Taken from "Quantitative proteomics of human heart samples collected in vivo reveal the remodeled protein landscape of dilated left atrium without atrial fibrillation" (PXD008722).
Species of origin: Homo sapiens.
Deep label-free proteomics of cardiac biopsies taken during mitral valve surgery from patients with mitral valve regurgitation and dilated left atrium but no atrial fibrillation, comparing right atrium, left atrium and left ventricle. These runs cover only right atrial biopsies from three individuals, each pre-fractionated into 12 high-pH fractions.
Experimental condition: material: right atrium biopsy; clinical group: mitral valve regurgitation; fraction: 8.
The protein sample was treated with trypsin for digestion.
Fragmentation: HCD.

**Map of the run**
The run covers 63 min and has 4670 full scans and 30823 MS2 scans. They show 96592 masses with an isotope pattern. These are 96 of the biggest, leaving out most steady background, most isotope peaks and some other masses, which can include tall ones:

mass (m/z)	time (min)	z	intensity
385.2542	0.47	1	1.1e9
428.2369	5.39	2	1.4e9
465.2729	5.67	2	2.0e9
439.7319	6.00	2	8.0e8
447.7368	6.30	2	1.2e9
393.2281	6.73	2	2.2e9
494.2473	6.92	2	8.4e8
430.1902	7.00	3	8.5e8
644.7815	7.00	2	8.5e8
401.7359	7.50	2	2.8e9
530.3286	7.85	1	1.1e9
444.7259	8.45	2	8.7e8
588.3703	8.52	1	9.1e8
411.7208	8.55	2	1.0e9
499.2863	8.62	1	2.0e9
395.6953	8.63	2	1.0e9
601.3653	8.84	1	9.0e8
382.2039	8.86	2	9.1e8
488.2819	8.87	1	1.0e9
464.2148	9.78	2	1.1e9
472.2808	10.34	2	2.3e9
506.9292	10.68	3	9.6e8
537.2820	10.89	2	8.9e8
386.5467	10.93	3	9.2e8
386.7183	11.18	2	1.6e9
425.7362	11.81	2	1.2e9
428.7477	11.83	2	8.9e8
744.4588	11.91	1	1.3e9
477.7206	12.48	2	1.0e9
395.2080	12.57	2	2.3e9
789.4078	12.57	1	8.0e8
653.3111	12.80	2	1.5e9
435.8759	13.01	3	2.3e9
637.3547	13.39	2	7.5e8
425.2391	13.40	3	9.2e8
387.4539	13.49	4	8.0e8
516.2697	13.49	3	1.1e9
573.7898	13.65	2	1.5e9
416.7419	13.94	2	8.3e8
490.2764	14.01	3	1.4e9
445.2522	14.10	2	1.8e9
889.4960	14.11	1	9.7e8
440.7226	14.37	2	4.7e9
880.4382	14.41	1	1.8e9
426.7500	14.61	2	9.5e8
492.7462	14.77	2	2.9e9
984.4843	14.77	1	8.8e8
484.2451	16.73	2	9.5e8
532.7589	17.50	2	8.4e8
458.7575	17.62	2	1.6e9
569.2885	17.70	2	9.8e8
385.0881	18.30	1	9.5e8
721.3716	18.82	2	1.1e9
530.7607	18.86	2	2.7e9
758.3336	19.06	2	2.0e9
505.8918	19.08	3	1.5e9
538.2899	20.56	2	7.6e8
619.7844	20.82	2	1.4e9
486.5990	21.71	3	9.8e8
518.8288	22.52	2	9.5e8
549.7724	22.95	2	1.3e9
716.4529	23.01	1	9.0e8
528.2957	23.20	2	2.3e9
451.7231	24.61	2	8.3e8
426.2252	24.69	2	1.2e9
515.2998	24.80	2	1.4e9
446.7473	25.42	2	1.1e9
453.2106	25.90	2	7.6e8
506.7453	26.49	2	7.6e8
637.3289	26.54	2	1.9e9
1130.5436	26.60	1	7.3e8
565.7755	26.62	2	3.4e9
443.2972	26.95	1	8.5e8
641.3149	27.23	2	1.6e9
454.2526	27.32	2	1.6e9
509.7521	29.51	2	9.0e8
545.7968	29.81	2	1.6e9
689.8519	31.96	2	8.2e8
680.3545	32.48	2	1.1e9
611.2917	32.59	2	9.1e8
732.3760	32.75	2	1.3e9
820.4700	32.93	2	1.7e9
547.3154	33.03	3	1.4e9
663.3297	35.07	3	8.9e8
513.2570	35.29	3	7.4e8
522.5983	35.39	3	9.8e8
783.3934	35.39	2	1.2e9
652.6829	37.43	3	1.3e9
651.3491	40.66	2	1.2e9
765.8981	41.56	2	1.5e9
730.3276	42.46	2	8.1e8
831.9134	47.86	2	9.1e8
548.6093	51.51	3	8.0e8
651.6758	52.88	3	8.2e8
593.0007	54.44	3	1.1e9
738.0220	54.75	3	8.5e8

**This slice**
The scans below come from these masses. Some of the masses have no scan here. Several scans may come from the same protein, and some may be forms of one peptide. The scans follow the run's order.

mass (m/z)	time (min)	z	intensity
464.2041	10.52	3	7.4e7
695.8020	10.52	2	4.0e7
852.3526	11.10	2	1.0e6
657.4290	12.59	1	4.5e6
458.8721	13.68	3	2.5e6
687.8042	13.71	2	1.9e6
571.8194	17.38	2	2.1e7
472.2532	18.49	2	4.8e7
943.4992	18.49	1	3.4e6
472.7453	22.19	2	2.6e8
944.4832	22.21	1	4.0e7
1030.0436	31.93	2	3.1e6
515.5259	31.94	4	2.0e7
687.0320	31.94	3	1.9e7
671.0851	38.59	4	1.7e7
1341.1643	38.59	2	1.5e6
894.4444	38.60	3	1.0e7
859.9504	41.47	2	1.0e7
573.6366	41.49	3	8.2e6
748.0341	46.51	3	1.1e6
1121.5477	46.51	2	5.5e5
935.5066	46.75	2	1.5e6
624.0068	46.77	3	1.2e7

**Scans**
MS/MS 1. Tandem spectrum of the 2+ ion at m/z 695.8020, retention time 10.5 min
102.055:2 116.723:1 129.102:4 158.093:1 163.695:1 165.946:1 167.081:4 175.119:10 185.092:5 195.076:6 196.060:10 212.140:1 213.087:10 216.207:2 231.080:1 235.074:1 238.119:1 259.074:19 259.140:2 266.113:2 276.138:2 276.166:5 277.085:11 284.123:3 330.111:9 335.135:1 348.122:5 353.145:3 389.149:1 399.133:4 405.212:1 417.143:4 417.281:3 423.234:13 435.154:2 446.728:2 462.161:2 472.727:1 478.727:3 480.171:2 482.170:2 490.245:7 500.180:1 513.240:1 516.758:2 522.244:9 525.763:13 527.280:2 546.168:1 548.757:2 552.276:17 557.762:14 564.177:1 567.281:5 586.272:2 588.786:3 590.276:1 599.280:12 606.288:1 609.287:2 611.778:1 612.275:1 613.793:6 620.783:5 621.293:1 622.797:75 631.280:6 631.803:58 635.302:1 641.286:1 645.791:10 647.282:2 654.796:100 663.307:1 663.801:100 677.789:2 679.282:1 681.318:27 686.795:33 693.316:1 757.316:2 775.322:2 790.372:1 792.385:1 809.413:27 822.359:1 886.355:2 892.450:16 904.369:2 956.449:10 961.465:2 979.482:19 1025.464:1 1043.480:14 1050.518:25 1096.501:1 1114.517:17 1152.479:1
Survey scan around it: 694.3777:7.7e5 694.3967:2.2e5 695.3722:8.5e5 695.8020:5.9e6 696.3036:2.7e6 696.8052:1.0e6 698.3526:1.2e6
Labelled peaks: prec-64^2 = 663.801 | prec-18^2 = 686.795 | y5 = 681.318 | y6 = 809.413 | y9-64 = 1050.518 | y8-64 = 979.482 | b2-18 = 259.074 | y9 = 1114.517 | y4 = 552.276 | y7-64 = 892.450 | y8 = 1043.480 | y9^2 = 557.762 | y9-64^2 = 525.763 | y3 = 423.234 | y10-64^2 = 599.280 | b2 = 277.085 | y1 = 175.119 | y7 = 956.449 | b2-64 = 213.087 | b3-18 = 330.111 | y8^2 = 522.244 | y8-64^2 = 490.245 | y10^2 = 631.280 | y2 = 276.166 | b3 = 348.122 | b4-18 = 417.143 | b3-64 = 284.123 | y7^2 = 478.727 | y9-18^2 = 548.757 | y7-64^2 = 446.728 | y2-17 = 259.140 | b8-64 = 904.369 | a1 = 102.055 | b7-64 = 775.322 | b4 = 435.154 | y6^2 = 405.212 | y8-18^2 = 513.240 | y5-18 = 663.307 | y1-17 = 158.093 | y6-17 = 792.385 | b10-64 = 1152.479 | y9-18 = 1096.501 | y8-18 = 1025.464 | b5-18 = 564.177
Ranked matches: {"EM(ox)ASM(ox)KEEFTR": 0.99}
Source protein: Myosin-7 (MYH7, P12883)

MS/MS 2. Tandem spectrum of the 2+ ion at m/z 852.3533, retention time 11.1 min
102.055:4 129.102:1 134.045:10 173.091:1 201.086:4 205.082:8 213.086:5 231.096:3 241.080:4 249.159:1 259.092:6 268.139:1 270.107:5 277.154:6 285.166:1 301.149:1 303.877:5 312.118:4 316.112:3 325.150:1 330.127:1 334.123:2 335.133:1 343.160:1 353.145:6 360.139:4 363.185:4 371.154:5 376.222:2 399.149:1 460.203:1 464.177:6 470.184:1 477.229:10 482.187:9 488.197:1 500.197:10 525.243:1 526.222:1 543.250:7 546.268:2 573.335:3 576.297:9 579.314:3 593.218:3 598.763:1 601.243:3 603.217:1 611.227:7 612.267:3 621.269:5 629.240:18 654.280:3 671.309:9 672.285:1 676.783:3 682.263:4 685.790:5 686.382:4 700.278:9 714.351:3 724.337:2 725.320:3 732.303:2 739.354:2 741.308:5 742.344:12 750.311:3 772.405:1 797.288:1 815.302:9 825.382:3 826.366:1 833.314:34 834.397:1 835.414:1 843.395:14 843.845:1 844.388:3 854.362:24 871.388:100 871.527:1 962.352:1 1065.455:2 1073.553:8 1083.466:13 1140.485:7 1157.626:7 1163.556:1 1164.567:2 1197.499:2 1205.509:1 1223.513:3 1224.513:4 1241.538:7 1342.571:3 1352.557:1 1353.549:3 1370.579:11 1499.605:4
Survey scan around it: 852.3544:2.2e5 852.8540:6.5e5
Labelled peaks: b7 = 871.388 | y8 = 833.314 | b7-17 = 854.362 | int(PDGTEE) = 629.240 | a7 = 843.395 | b9 = 1083.466 | b6 = 742.344 | b12 = 1370.579 | y1 = 134.045 | int(PDGTE) = 500.197 | b5 = 671.309 | y8-18 = 815.302 | y2 = 205.082 | b4 = 543.250 | b11 = 1241.538 | b10 = 1140.485 | int(EE) = 259.092 | b13-18^2 = 741.308 | int(PDGT) = 371.154 | int(PD) = 213.086 | int(PDG) = 270.107 | b12^2 = 685.790 | b11^2 = 621.269 | b11-17 = 1224.513 | imm(E) = 102.055 | int(EE-18) = 241.080 | int(EEA-18) = 312.118 | int(AE) = 201.086 | int(TEE) = 360.139 | b13 = 1499.605 | b12-17 = 1353.549 | int(TE) = 231.096 | b11-18 = 1223.513 | a6 = 714.351 | b11-18^2 = 612.267 | b13^2 = 750.311 | b12-18^2 = 676.783 | b6-17 = 725.320 | b5-17 = 654.280 | y3-18 = 316.112 | y3 = 334.123 | b9-18 = 1065.455 | b6-18 = 724.337 | int(EPDG) = 399.149 | b12-18 = 1352.557 | int(EEA) = 330.127 | y9 = 962.352 | int(AE-28) = 173.091 | b2 = 285.166 | b4-17 = 526.222 | prec-17^2 = 843.845 | y6-18 = 603.217 | b2-17 = 268.139 | b4-18 = 525.243
Ranked matches: {"QREEQAEPDGTEEAD": 0.99}
Source protein: Myosin-7 (MYH7, P12883)

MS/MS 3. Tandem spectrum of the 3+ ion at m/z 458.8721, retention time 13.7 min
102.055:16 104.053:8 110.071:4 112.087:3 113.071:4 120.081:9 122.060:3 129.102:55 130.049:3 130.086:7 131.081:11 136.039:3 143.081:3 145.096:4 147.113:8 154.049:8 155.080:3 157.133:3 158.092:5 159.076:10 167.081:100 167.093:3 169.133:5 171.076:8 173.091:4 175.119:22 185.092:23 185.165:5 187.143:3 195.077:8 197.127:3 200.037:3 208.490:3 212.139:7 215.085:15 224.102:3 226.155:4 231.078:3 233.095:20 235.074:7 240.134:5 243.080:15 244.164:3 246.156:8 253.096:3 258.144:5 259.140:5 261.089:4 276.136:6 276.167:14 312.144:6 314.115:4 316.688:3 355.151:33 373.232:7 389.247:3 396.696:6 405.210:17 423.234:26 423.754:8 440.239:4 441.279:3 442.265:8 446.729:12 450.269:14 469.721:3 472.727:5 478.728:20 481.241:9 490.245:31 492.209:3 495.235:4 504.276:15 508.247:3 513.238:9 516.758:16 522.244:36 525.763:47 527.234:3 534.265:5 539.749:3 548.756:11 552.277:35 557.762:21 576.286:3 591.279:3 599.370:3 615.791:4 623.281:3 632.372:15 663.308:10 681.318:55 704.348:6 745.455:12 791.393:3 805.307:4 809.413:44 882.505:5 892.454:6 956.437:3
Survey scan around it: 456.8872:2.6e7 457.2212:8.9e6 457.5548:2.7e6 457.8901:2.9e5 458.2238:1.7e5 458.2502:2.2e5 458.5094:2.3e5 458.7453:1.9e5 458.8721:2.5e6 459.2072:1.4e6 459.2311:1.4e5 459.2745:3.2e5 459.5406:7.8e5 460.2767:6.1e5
Against scan 1, the neutral mass is about 15.99 Da lighter. Shared peaks include scan 1's y3, y4, y5, y6, y6^2, y7^2, y8^2 and y9^2. Moved by the same mass, divided by the ion's charge: scan 1's b2 to 261.089, y10^2 to 623.281.
Labelled peaks: y5 = 681.318 | y9-64^2 = 525.763 | y6 = 809.413 | y8^2 = 522.244 | y4 = 552.277 | y8-64^2 = 490.245 | y3 = 423.234 | y1 = 175.119 | y9^2 = 557.762 | y7^2 = 478.728 | a2 = 233.095 | y6^2 = 405.210 | a1 = 102.055 | b2-18 = 243.080 | y2 = 276.167 | y7-64^2 = 446.729 | y9-18^2 = 548.756 | y5-18 = 663.308 | imm(F) = 120.081 | y8-18^2 = 513.238 | imm(M) = 104.053 | y6-17^2 = 396.696 | y7-64 = 892.454 | y2-17 = 259.140 | y4-18 = 534.265 | y1-17 = 158.092 | b3-18 = 314.115 | b2 = 261.089 | y7-18^2 = 469.721 | y10-64^2 = 591.279 | imm(R-17) = 112.087 | int(SM(ox)KE) = 492.209 | y10^2 = 623.281
Ranked matches: {"EMASM(ox)KEEFTR": 0.99}
Source protein: Myosin-7 (MYH7, P12883)

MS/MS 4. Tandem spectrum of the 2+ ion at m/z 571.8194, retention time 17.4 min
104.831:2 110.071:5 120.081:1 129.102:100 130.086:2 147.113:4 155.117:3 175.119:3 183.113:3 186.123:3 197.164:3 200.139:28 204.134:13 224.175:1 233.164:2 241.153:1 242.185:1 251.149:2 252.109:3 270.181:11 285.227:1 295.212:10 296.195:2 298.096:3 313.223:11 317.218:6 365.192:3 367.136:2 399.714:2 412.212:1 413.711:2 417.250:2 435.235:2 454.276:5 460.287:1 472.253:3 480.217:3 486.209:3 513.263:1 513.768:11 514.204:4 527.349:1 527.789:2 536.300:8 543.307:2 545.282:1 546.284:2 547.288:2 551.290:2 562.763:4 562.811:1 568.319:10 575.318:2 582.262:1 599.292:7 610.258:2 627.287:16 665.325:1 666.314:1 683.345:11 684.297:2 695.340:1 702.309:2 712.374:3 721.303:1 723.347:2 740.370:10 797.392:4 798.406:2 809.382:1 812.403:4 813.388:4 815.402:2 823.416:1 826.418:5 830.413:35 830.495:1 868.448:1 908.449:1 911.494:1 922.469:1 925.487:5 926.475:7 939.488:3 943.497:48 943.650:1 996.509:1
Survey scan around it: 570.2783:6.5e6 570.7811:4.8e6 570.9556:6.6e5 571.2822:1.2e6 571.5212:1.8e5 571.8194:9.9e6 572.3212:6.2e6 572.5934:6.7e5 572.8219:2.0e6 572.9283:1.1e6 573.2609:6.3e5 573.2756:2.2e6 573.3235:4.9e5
Labelled peaks: y1-18 = 129.102 | y8 = 943.497 | y7 = 830.413 | b2 = 200.139 | y2 = 204.134 | b3 = 313.223 | y6 = 683.345 | b3-18 = 295.212 | y5 = 568.319 | y9^2 = 536.300 | y8-17 = 926.475 | y3 = 317.218 | y4 = 454.276 | y8-18 = 925.487 | imm(H) = 110.071 | b7 = 826.418 | y7-17 = 813.388 | y1 = 147.113 | int(FDNH) = 514.204 | y7-18 = 812.403 | b2-17 = 183.113 | int(NH) = 252.109 | int(NHL) = 365.192 | y8^2 = 472.253 | y2-18 = 186.123 | int(DNHL) = 480.217 | y1-17 = 130.086 | b5 = 575.318 | int(DNH) = 367.136 | b3-17 = 296.195 | y9-17^2 = 527.789 | y5-17 = 551.290 | b7^2 = 413.711 | int(HL) = 251.149 | imm(F) = 120.081 | y6-17 = 666.314 | prec-18^2 = 562.811 | b4 = 460.287 | b8-17 = 922.469 | a3 = 285.227 | int(KL) = 242.185
Ranked matches: {"AKLFDNHLGK": 0.99}
Source protein: Myosin-7 (MYH7, P12883)

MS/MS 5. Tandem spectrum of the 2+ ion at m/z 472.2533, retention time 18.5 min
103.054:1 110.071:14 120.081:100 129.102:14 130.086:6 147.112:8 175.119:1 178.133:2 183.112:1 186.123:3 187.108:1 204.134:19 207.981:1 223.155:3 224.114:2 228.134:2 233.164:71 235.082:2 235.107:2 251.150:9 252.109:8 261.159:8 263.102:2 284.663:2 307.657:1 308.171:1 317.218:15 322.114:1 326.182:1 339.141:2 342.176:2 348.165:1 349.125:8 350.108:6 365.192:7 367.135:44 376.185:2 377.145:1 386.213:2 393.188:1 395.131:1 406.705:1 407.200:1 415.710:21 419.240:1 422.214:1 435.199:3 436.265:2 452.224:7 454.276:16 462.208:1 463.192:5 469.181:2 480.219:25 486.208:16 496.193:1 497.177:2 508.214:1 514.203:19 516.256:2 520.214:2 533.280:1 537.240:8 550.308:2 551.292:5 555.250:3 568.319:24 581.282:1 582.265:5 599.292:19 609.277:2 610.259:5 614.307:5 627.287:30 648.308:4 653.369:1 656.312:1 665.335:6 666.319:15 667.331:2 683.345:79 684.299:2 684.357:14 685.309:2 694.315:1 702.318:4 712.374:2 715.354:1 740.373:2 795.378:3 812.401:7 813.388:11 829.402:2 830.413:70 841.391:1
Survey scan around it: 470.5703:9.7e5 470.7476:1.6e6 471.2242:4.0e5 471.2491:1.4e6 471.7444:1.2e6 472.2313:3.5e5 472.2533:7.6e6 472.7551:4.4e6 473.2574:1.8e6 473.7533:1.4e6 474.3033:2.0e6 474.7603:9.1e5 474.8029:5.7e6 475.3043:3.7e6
Against scan 4, the neutral mass is about 199.13 Da lighter. Shared peaks include that scan's y1, y2, y3, y4, y5, y6 and y7. Shifted by that mass: that scan's b4 to 261.159 (b2 here), b5 to 376.185 (b3 here), b7 to 627.287 (b5 here).
Labelled peaks: imm(F) = 120.081 | y6 = 683.345 | a2 = 233.164 | y7 = 830.413 | int(DNH) = 367.135 | b5 = 627.287 | int(DNHL) = 480.219 | y5 = 568.319 | y7^2 = 415.710 | y2 = 204.134 | a5 = 599.292 | int(FDNH) = 514.203 | y4 = 454.276 | y3 = 317.218 | y6-17 = 666.319 | y1-18 = 129.102 | imm(H) = 110.071 | y7-17 = 813.388 | int(HL) = 251.150 | b2 = 261.159 | int(NH) = 252.109 | y1 = 147.112 | y7-18 = 812.401 | int(NHL) = 365.192 | y1-17 = 130.086 | y6-18 = 665.335 | y5-17 = 551.292 | b5-17 = 610.259 | y2-18 = 186.123 | int(HL-28) = 223.155 | y6^2 = 342.176 | b3 = 376.185 | b6 = 740.373 | y4-18 = 436.265 | a6 = 712.374 | int(FD) = 263.102 | b5-18 = 609.277 | y5^2 = 284.663 | int(FD-28) = 235.107 | int(NH-28) = 224.114 | y7-17^2 = 407.200 | y2-17 = 187.108 | y7-18^2 = 406.705 | int(NHLG) = 422.214 | int(FDN) = 377.145 | int(HLG) = 308.171
Ranked matches: {"LFDNHLGK": 0.99}
Source protein: Myosin-7 (MYH7, P12883)

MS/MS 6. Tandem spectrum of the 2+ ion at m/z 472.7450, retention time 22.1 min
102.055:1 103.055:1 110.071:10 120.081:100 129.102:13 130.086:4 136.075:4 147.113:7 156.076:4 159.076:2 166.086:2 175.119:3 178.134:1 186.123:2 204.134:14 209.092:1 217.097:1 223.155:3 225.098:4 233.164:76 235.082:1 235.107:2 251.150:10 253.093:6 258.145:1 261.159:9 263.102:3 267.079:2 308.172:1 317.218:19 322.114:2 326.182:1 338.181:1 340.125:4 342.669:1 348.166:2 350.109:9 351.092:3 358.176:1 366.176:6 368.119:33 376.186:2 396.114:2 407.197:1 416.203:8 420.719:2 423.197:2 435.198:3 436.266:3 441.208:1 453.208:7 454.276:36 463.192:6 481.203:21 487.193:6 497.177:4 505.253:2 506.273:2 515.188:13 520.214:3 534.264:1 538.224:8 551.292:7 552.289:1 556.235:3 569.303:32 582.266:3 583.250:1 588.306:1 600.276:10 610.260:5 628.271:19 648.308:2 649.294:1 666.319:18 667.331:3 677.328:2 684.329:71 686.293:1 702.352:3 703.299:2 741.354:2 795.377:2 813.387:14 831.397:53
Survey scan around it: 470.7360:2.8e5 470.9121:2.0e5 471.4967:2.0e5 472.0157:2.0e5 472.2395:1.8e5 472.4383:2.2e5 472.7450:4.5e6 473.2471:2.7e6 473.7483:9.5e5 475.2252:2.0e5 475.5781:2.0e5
Relative to scan 5, the neutral mass is about 0.98 Da heavier. Recurring here: that scan's b2, b3, y1, y2, y3 and y4. Moved by the same mass, divided by the ion's charge: scan 5's b5 to 628.271, b6 to 741.354, y5 to 569.303, y6 to 684.329, y6^2 to 342.669.
Labelled peaks: imm(F) = 120.081 | a2 = 233.164 | y6 = 684.329 | y7 = 831.397 | y4 = 454.276 | int(DN(deam)H) = 368.119 | y5 = 569.303 | int(DN(deam)HL) = 481.203 | y3 = 317.218 | b5 = 628.271 | y6-18 = 666.319 | y7-18 = 813.387 | y2 = 204.134 | int(FDN(deam)H) = 515.188 | y1-18 = 129.102 | imm(H) = 110.071 | a5 = 600.276 | int(HL) = 251.150 | b2 = 261.159 | y7^2 = 416.203 | y1 = 147.113 | int(N(deam)H) = 253.093 | int(N(deam)HL) = 366.176 | b5-18 = 610.260 | y1-17 = 130.086 | int(N(deam)H-28) = 225.098 | y4-18 = 436.266 | int(HL-28) = 223.155 | int(FD) = 263.102 | int(N(deam)HLG) = 423.197 | y2-18 = 186.123 | int(FD-28) = 235.107 | b3 = 376.186 | b6 = 741.354 | y7-18^2 = 407.197 | b3-18 = 358.176 | int(HLG) = 308.172 | y6^2 = 342.669
Ranked matches: {"LFDN(deam)HLGK": 0.99}
Source protein: Myosin-7 (MYH7, P12883)

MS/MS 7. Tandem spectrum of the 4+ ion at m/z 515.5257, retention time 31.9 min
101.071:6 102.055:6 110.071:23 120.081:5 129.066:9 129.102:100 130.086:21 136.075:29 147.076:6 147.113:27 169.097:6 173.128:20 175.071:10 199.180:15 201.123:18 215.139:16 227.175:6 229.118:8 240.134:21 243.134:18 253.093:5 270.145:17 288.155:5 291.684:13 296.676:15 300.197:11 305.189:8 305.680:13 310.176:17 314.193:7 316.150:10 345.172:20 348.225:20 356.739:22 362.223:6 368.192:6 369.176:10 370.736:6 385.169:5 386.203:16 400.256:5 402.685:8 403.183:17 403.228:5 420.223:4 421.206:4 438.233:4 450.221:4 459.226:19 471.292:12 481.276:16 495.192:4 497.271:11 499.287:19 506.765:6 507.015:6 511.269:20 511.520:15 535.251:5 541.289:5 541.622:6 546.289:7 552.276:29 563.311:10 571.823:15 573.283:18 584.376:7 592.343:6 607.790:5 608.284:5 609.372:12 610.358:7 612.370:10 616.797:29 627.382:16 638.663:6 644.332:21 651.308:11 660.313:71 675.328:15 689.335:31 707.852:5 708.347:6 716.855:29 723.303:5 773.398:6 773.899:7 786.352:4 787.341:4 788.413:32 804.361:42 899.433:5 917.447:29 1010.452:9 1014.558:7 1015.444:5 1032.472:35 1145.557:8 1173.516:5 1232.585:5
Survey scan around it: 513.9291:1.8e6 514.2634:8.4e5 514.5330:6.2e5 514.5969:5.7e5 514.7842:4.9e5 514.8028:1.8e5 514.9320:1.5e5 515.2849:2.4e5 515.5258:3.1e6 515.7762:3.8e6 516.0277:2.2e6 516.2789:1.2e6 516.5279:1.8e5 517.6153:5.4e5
Labelled peaks: y1-18 = 129.102 | y11^2 = 660.313 | y6 = 804.361 | y8 = 1032.472 | y5 = 689.335 | y12^2 = 716.855 | imm(Y) = 136.075 | y10^2 = 616.797 | y7 = 917.447 | y4 = 552.276 | y1 = 147.113 | imm(H) = 110.071 | y1-17 = 130.086 | y17^3 = 644.332 | b3-17 = 240.134 | prec-17^4 = 511.269 | int(LS-28) = 173.128 | y5^2 = 345.172 | y7^2 = 459.226 | y9^2 = 573.283 | int(LS) = 201.123 | int(SSLD) = 403.183 | int(LSS-18) = 270.145 | y2 = 310.176 | b4 = 386.203 | b6 = 627.382 | int(LL-28) = 199.180 | b11^2 = 571.823 | prec-17^4+i = 511.520 | b6-17^2 = 305.680 | b6-18 = 609.372 | y11-18^2 = 651.308 | b5-17 = 497.271 | b4-17 = 369.176 | int(SLD) = 316.150 | int(SS) = 175.071 | b11-17^2 = 563.311 | int(GA) = 129.066 | int(LD) = 229.118 | y9 = 1145.557 | b6-18^2 = 305.189 | y6^2 = 402.685 | b6-17 = 610.358 | y13^2+i = 773.899 | b6^2 = 314.193 | y12-17^2 = 708.347 | imm(Q) = 101.071 | y13^2 = 773.398 | int(LL) = 227.175 | b7-17^2 = 362.223 | b15^3+i = 541.622 | y2-17^2 = 147.076 | imm(E) = 102.055 | b4-18 = 368.192 | b2-17 = 169.097 | b7^2 = 370.736 | y4-17 = 535.251 | y8-17 = 1015.444 | y12-18^2 = 707.852 | b15^3 = 541.289 | b3-18^2 = 120.081 | int(DH) = 253.093 | y10-18^2 = 607.790 | y10-17^2 = 608.284 | y7-18 = 899.433 | y10 = 1232.585 | int(LSS) = 288.155 | y3 = 438.233 | y6-17 = 787.341 | int(DHNQ) = 495.192 | y6-18 = 786.352 | y3-18 = 420.223 | y7-18^2 = 450.221 | y3-17 = 421.206
Ranked matches: {"KGAEKLLSSLDIDHNQYK": 0.99}
Source protein: Myosin-7 (MYH7, P12883)

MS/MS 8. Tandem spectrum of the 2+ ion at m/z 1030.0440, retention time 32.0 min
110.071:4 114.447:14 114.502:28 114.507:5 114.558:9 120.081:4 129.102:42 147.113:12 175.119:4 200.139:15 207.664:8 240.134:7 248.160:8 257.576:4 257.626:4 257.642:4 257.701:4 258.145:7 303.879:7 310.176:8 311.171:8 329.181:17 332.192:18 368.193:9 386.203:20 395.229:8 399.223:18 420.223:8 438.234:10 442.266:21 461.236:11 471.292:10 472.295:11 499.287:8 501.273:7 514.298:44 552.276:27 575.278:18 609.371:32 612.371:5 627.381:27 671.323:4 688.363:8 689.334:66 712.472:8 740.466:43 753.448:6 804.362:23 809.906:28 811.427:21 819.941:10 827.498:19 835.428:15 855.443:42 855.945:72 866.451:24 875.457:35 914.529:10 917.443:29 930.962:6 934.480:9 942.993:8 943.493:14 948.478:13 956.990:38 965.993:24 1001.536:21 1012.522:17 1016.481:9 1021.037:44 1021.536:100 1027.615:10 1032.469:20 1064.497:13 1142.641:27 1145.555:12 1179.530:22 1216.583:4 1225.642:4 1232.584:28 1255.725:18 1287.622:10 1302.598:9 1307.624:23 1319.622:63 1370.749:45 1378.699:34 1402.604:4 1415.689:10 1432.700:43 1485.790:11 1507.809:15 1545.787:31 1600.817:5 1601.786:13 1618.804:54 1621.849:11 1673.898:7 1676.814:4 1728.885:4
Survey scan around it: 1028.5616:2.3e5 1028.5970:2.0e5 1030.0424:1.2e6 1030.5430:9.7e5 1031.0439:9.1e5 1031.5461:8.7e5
Same neutral mass as scan 7, at another charge and at about the same time. Shared peaks include scan 7's y3, y4, y5, y6, y7, y8, y9 and y10.
Labelled peaks: prec-17^2 = 1021.536 | y5 = 689.334 | y11 = 1319.622 | b13 = 1370.749 | prec-18^2 = 1021.037 | b5 = 514.298 | y12 = 1432.700 | b7 = 740.466 | y1-18 = 129.102 | b17^2 = 956.990 | b16^2 = 875.457 | b6-18 = 609.371 | y13 = 1545.787 | y7 = 917.443 | y10 = 1232.584 | b6 = 627.381 | b11 = 1142.641 | y4 = 552.276 | b16-18^2 = 866.451 | y17^2 = 965.993 | y6 = 804.362 | b15^2 = 811.427 | int(AEKL) = 442.266 | b4 = 386.203 | y8 = 1032.469 | b8 = 827.498 | b12 = 1255.725 | int(AEK) = 329.181 | b14 = 1507.809 | b17-17^2 = 948.478 | y9 = 1145.555 | y1 = 147.113 | b15 = 1621.849 | b9 = 914.529 | b10 = 1027.615 | y12-17 = 1415.689 | y3 = 438.234 | b4-18 = 368.193 | y11-17 = 1302.598 | y3-18 = 420.223 | a7 = 712.472 | int(AEK-18) = 311.171 | y2 = 310.176 | b3-17 = 240.134 | int(EK) = 258.145 | imm(H) = 110.071
Ranked matches: {"KGAEKLLSSLDIDHNQYK": 0.99}
Source protein: Myosin-7 (MYH7, P12883)

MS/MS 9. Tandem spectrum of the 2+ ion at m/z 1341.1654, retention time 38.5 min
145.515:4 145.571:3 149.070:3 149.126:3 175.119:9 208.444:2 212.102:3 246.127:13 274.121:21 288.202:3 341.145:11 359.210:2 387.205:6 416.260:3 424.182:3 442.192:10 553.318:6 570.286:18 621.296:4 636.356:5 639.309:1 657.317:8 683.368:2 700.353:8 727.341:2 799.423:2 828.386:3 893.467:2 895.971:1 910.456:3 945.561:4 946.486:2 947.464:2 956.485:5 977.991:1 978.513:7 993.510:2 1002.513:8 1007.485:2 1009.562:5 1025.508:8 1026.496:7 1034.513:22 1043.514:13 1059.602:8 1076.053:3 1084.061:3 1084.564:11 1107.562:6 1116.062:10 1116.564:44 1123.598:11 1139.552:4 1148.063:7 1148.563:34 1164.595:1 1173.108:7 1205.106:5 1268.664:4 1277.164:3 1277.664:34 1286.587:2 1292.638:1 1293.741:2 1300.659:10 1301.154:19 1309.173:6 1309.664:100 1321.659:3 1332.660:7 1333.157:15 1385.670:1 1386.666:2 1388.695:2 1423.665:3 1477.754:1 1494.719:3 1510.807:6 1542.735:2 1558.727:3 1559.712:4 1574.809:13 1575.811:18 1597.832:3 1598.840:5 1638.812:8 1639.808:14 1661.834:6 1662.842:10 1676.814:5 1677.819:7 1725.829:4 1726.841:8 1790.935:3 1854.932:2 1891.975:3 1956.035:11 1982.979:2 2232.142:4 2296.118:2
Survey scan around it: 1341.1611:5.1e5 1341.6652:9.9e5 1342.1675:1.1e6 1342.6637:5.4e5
Labelled peaks: b2 = 274.121 | y14-64+i = 1575.811 | int(PNETK) = 570.286 | prec-17^2+i = 1333.157 | y14+i = 1639.808 | b9 = 1043.514 | y14-64 = 1574.809 | a2 = 246.127 | y9 = 1123.598 | int(PNE) = 341.145 | y20-64^2 = 1116.062 | y15-64+i = 1662.842 | int(PNET) = 442.192 | y1 = 175.119 | y9-64 = 1059.602 | y15+i = 1726.841 | int(PNETKS) = 657.317 | b9-18 = 1025.508 | y14 = 1638.812 | y5 = 700.353 | prec-17^2 = 1332.660 | b9-17 = 1026.496 | y20^2 = 1148.063 | b3 = 387.205 | y4 = 553.318 | y15-64 = 1661.834 | y8 = 1009.562 | y5-64 = 636.356 | b8 = 956.485 | y20-17^2 = 1139.552 | y15 = 1725.829 | y8-64 = 945.561 | y11-64 = 1321.659 | b14 = 1558.727 | y3 = 416.260 | y2 = 288.202 | b14-64 = 1494.719 | b7 = 828.386 | b6 = 727.341 | y6 = 799.423 | a3 = 359.210 | y11 = 1385.670 | y17^2 = 977.991 | y13-64 = 1477.754
Ranked matches: {"C(cam)IIPNETKSPGVM(ox)DNPLVM(ox)HQLR": 0.99}
Source protein: Myosin-7 (MYH7, P12883)

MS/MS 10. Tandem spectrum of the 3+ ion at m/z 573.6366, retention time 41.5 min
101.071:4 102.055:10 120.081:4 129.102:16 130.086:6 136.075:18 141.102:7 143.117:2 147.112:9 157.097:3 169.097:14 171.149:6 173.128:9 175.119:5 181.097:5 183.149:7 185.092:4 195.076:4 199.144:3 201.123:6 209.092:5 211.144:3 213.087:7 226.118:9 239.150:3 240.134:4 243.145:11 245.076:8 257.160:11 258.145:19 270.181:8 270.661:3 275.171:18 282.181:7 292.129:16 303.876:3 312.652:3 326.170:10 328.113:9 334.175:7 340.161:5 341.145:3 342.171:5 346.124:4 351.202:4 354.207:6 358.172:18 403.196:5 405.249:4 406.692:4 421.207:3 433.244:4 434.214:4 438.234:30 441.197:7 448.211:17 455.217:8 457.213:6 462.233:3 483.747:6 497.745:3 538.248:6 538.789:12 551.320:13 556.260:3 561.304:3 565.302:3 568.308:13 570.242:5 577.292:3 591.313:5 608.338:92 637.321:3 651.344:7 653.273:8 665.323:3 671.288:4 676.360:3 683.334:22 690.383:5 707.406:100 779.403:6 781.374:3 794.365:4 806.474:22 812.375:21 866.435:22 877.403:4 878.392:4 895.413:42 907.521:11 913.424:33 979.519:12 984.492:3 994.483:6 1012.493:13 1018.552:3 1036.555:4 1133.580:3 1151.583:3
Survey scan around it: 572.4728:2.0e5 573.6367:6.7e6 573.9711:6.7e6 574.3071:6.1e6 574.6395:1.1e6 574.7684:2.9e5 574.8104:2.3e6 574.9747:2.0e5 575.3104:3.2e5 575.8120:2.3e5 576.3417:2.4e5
Labelled peaks: y6 = 707.406 | y5 = 608.338 | b8-18 = 895.413 | b8 = 913.424 | y3 = 438.234 | y7 = 806.474 | b6 = 683.334 | b7 = 812.375 | y2-17 = 258.145 | imm(Y) = 136.075 | y2 = 275.171 | b3 = 358.172 | b8-18^2 = 448.211 | int(YQ) = 292.129 | y1-18 = 129.102 | y4 = 551.320 | b5 = 568.308 | b9 = 1012.493 | y8 = 907.521 | b2 = 243.145 | y2-18 = 257.160 | int(DPL) = 326.170 | imm(E) = 102.055 | int(N(deam)ET-18) = 328.113 | int(TV-28) = 173.128 | b2-17 = 226.118 | y1 = 147.112 | int(N(deam)E) = 245.076 | int(VGL) = 270.181 | int(DPLN(deam)) = 441.197 | int(DP) = 213.087 | int(GLY) = 334.175 | int(PL-28) = 183.149 | b8^2 = 457.213 | int(TV) = 201.123 | y1-17 = 130.086 | b9-18 = 994.483 | int(VV-28) = 171.149 | y6^2 = 354.207 | y5-17 = 591.313 | b3-18 = 340.161 | y6-17 = 690.383 | b6^2 = 342.171 | b7^2 = 406.692 | b7-18 = 794.365 | y9 = 1036.555 | int(N(deam)ET) = 346.124 | int(DP-28) = 185.092 | int(VGLY) = 433.244 | imm(Q) = 101.071 | int(PL) = 211.144 | int(VG) = 157.097 | int(PLN(deam)ET) = 556.260 | y10 = 1151.583 | int(VV) = 199.144 | int(GLYQ) = 462.233 | b9-18^2 = 497.745 | b3-17 = 341.145 | b6-18 = 665.323 | y9-18 = 1018.552 | y10-18 = 1133.580 | a9 = 984.492 | y3-17 = 421.207
Ranked matches: {"NKDPLN(deam)ETVVGLYQK": 0.99}
Source protein: Myosin-7 (MYH7, P12883) (or a close relative)

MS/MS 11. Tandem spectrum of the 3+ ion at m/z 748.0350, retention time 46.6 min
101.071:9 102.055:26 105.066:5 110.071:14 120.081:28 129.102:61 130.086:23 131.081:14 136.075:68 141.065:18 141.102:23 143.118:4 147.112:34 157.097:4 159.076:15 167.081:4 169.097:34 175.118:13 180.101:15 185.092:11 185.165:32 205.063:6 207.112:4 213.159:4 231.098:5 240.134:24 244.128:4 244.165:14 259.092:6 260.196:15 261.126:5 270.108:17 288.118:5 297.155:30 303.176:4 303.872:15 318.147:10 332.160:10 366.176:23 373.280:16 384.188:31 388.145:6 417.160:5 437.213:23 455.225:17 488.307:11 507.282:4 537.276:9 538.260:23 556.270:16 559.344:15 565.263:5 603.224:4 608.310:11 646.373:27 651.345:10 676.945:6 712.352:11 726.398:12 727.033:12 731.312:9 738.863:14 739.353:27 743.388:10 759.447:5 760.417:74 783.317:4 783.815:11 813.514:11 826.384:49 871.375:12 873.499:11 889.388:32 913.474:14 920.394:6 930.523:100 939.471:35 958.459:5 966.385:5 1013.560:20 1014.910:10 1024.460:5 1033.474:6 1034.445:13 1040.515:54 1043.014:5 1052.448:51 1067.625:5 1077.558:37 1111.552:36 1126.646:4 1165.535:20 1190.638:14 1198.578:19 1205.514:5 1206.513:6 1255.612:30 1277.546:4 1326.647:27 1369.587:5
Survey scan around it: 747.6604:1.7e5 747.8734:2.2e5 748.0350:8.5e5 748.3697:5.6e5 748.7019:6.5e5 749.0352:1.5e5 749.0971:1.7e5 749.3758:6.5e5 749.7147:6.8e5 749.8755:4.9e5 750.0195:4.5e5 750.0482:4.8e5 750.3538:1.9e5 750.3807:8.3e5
Labelled peaks: y9 = 930.523 | y7 = 760.417 | imm(Y) = 136.075 | y1-18 = 129.102 | b10 = 1052.448 | y10 = 1077.558 | y1 = 147.112 | b9 = 889.388 | y6 = 646.373 | imm(E) = 102.055 | y1-17 = 130.086 | b11 = 1165.535 | y10-64 = 1013.560 | b2-18 = 141.065 | b3-18 = 270.108 | y3 = 373.280 | b2 = 159.076 | y2 = 260.196 | y5 = 559.344 | a2 = 131.081 | y17^2 = 913.474 | y11 = 1190.638 | b10-18 = 1034.445 | b9-18 = 871.375 | y4 = 488.307 | y8 = 873.499 | int(LM(ox)G) = 318.147 | y7-17 = 743.388 | b7 = 731.312 | int(NSAD) = 388.145 | b3 = 288.118 | a10 = 1024.460 | b13 = 1369.587 | b4 = 417.160 | y11-64 = 1126.646 | b6 = 603.224
Ranked matches: {"GTEEADKSAYLM(ox)GLNSADLLK": 0.99}
Source protein: Myosin-7 (MYH7, P12883)

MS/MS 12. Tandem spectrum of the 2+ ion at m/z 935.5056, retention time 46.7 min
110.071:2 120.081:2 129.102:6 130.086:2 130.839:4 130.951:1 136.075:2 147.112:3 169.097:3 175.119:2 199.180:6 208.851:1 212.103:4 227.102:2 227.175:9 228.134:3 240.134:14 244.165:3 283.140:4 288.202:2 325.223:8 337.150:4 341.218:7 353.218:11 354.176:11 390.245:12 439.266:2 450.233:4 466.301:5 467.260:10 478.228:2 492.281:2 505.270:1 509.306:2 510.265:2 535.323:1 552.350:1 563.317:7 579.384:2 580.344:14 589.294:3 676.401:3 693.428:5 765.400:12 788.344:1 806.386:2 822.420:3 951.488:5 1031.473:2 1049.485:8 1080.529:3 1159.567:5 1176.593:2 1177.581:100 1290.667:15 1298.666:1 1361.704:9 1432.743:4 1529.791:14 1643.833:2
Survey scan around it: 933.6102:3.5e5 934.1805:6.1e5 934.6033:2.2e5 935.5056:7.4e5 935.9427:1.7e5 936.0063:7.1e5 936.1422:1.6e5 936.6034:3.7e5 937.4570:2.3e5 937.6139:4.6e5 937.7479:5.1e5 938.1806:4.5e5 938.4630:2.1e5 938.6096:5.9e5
Labelled peaks: y10 = 1177.581 | y11 = 1290.667 | y14 = 1529.791 | b6 = 580.344 | int(PAA) = 240.134 | y3 = 390.245 | y14^2 = 765.400 | int(NPAA) = 354.176 | int(PAAI) = 353.218 | y12 = 1361.704 | b2 = 227.175 | b6-17 = 563.317 | b3 = 341.218 | a2 = 199.180 | y1-18 = 129.102 | y8 = 951.488 | y10-18 = 1159.567 | b7 = 693.428 | int(NPA) = 283.140 | y13 = 1432.743 | int(NP) = 212.103 | y10^2 = 589.294 | int(PA) = 169.097 | y15^2 = 822.420 | b7-17 = 676.401 | y9 = 1080.529 | int(LN) = 228.134 | y1 = 147.112 | imm(F) = 120.081 | b5 = 509.306 | y15 = 1643.833 | b5-17 = 492.281 | y1-17 = 130.086 | int(PE) = 227.102 | a6 = 552.350 | y4 = 505.270
Ranked matches: {"ILNPAAIPEGQ(deam)FIDSRK": 0.95}
Source protein: Myosin-7 (MYH7, P12883)

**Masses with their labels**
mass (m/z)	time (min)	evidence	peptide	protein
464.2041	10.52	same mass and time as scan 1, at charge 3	EM(ox)ASM(ox)KEEFTR	MYH7
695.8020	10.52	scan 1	EM(ox)ASM(ox)KEEFTR	MYH7
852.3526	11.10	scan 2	QREEQAEPDGTEEAD	MYH7
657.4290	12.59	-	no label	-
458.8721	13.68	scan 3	EMASM(ox)KEEFTR	MYH7
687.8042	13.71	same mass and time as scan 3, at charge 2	EMASM(ox)KEEFTR	MYH7
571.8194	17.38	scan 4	AKLFDNHLGK	MYH7
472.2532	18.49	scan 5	LFDNHLGK	MYH7
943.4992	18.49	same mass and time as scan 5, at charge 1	LFDNHLGK	MYH7
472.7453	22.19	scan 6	LFDN(deam)HLGK	MYH7
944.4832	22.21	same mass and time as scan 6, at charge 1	LFDN(deam)HLGK	MYH7
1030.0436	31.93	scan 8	KGAEKLLSSLDIDHNQYK	MYH7
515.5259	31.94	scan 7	KGAEKLLSSLDIDHNQYK	MYH7
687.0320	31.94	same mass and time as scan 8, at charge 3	KGAEKLLSSLDIDHNQYK	MYH7
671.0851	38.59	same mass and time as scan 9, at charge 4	C(cam)IIPNETKSPGVM(ox)DNPLVM(ox)HQLR	MYH7
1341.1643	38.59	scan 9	C(cam)IIPNETKSPGVM(ox)DNPLVM(ox)HQLR	MYH7
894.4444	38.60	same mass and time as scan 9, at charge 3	C(cam)IIPNETKSPGVM(ox)DNPLVM(ox)HQLR	MYH7
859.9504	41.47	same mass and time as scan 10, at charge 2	NKDPLN(deam)ETVVGLYQK	MYH7 (or a close relative)
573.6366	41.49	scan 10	NKDPLN(deam)ETVVGLYQK	MYH7 (or a close relative)
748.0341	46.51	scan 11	GTEEADKSAYLM(ox)GLNSADLLK	MYH7
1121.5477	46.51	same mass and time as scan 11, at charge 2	GTEEADKSAYLM(ox)GLNSADLLK	MYH7
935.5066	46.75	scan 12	ILNPAAIPEGQ(deam)FIDSRK	MYH7
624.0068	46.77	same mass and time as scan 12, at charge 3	ILNPAAIPEGQ(deam)FIDSRK	MYH7

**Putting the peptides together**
- Scans 1, 2, 3, 4, 5, 6, 7, 8, 9, 10, 11 and 12: 9 peptides of Myosin-7 (MYH7, P12883). These scans cover residues 368-397, 550-559, 597-611, 672-694, 724-757 and 848-858 of its 1935 residues. 1 of the peptides could also come from a close relative.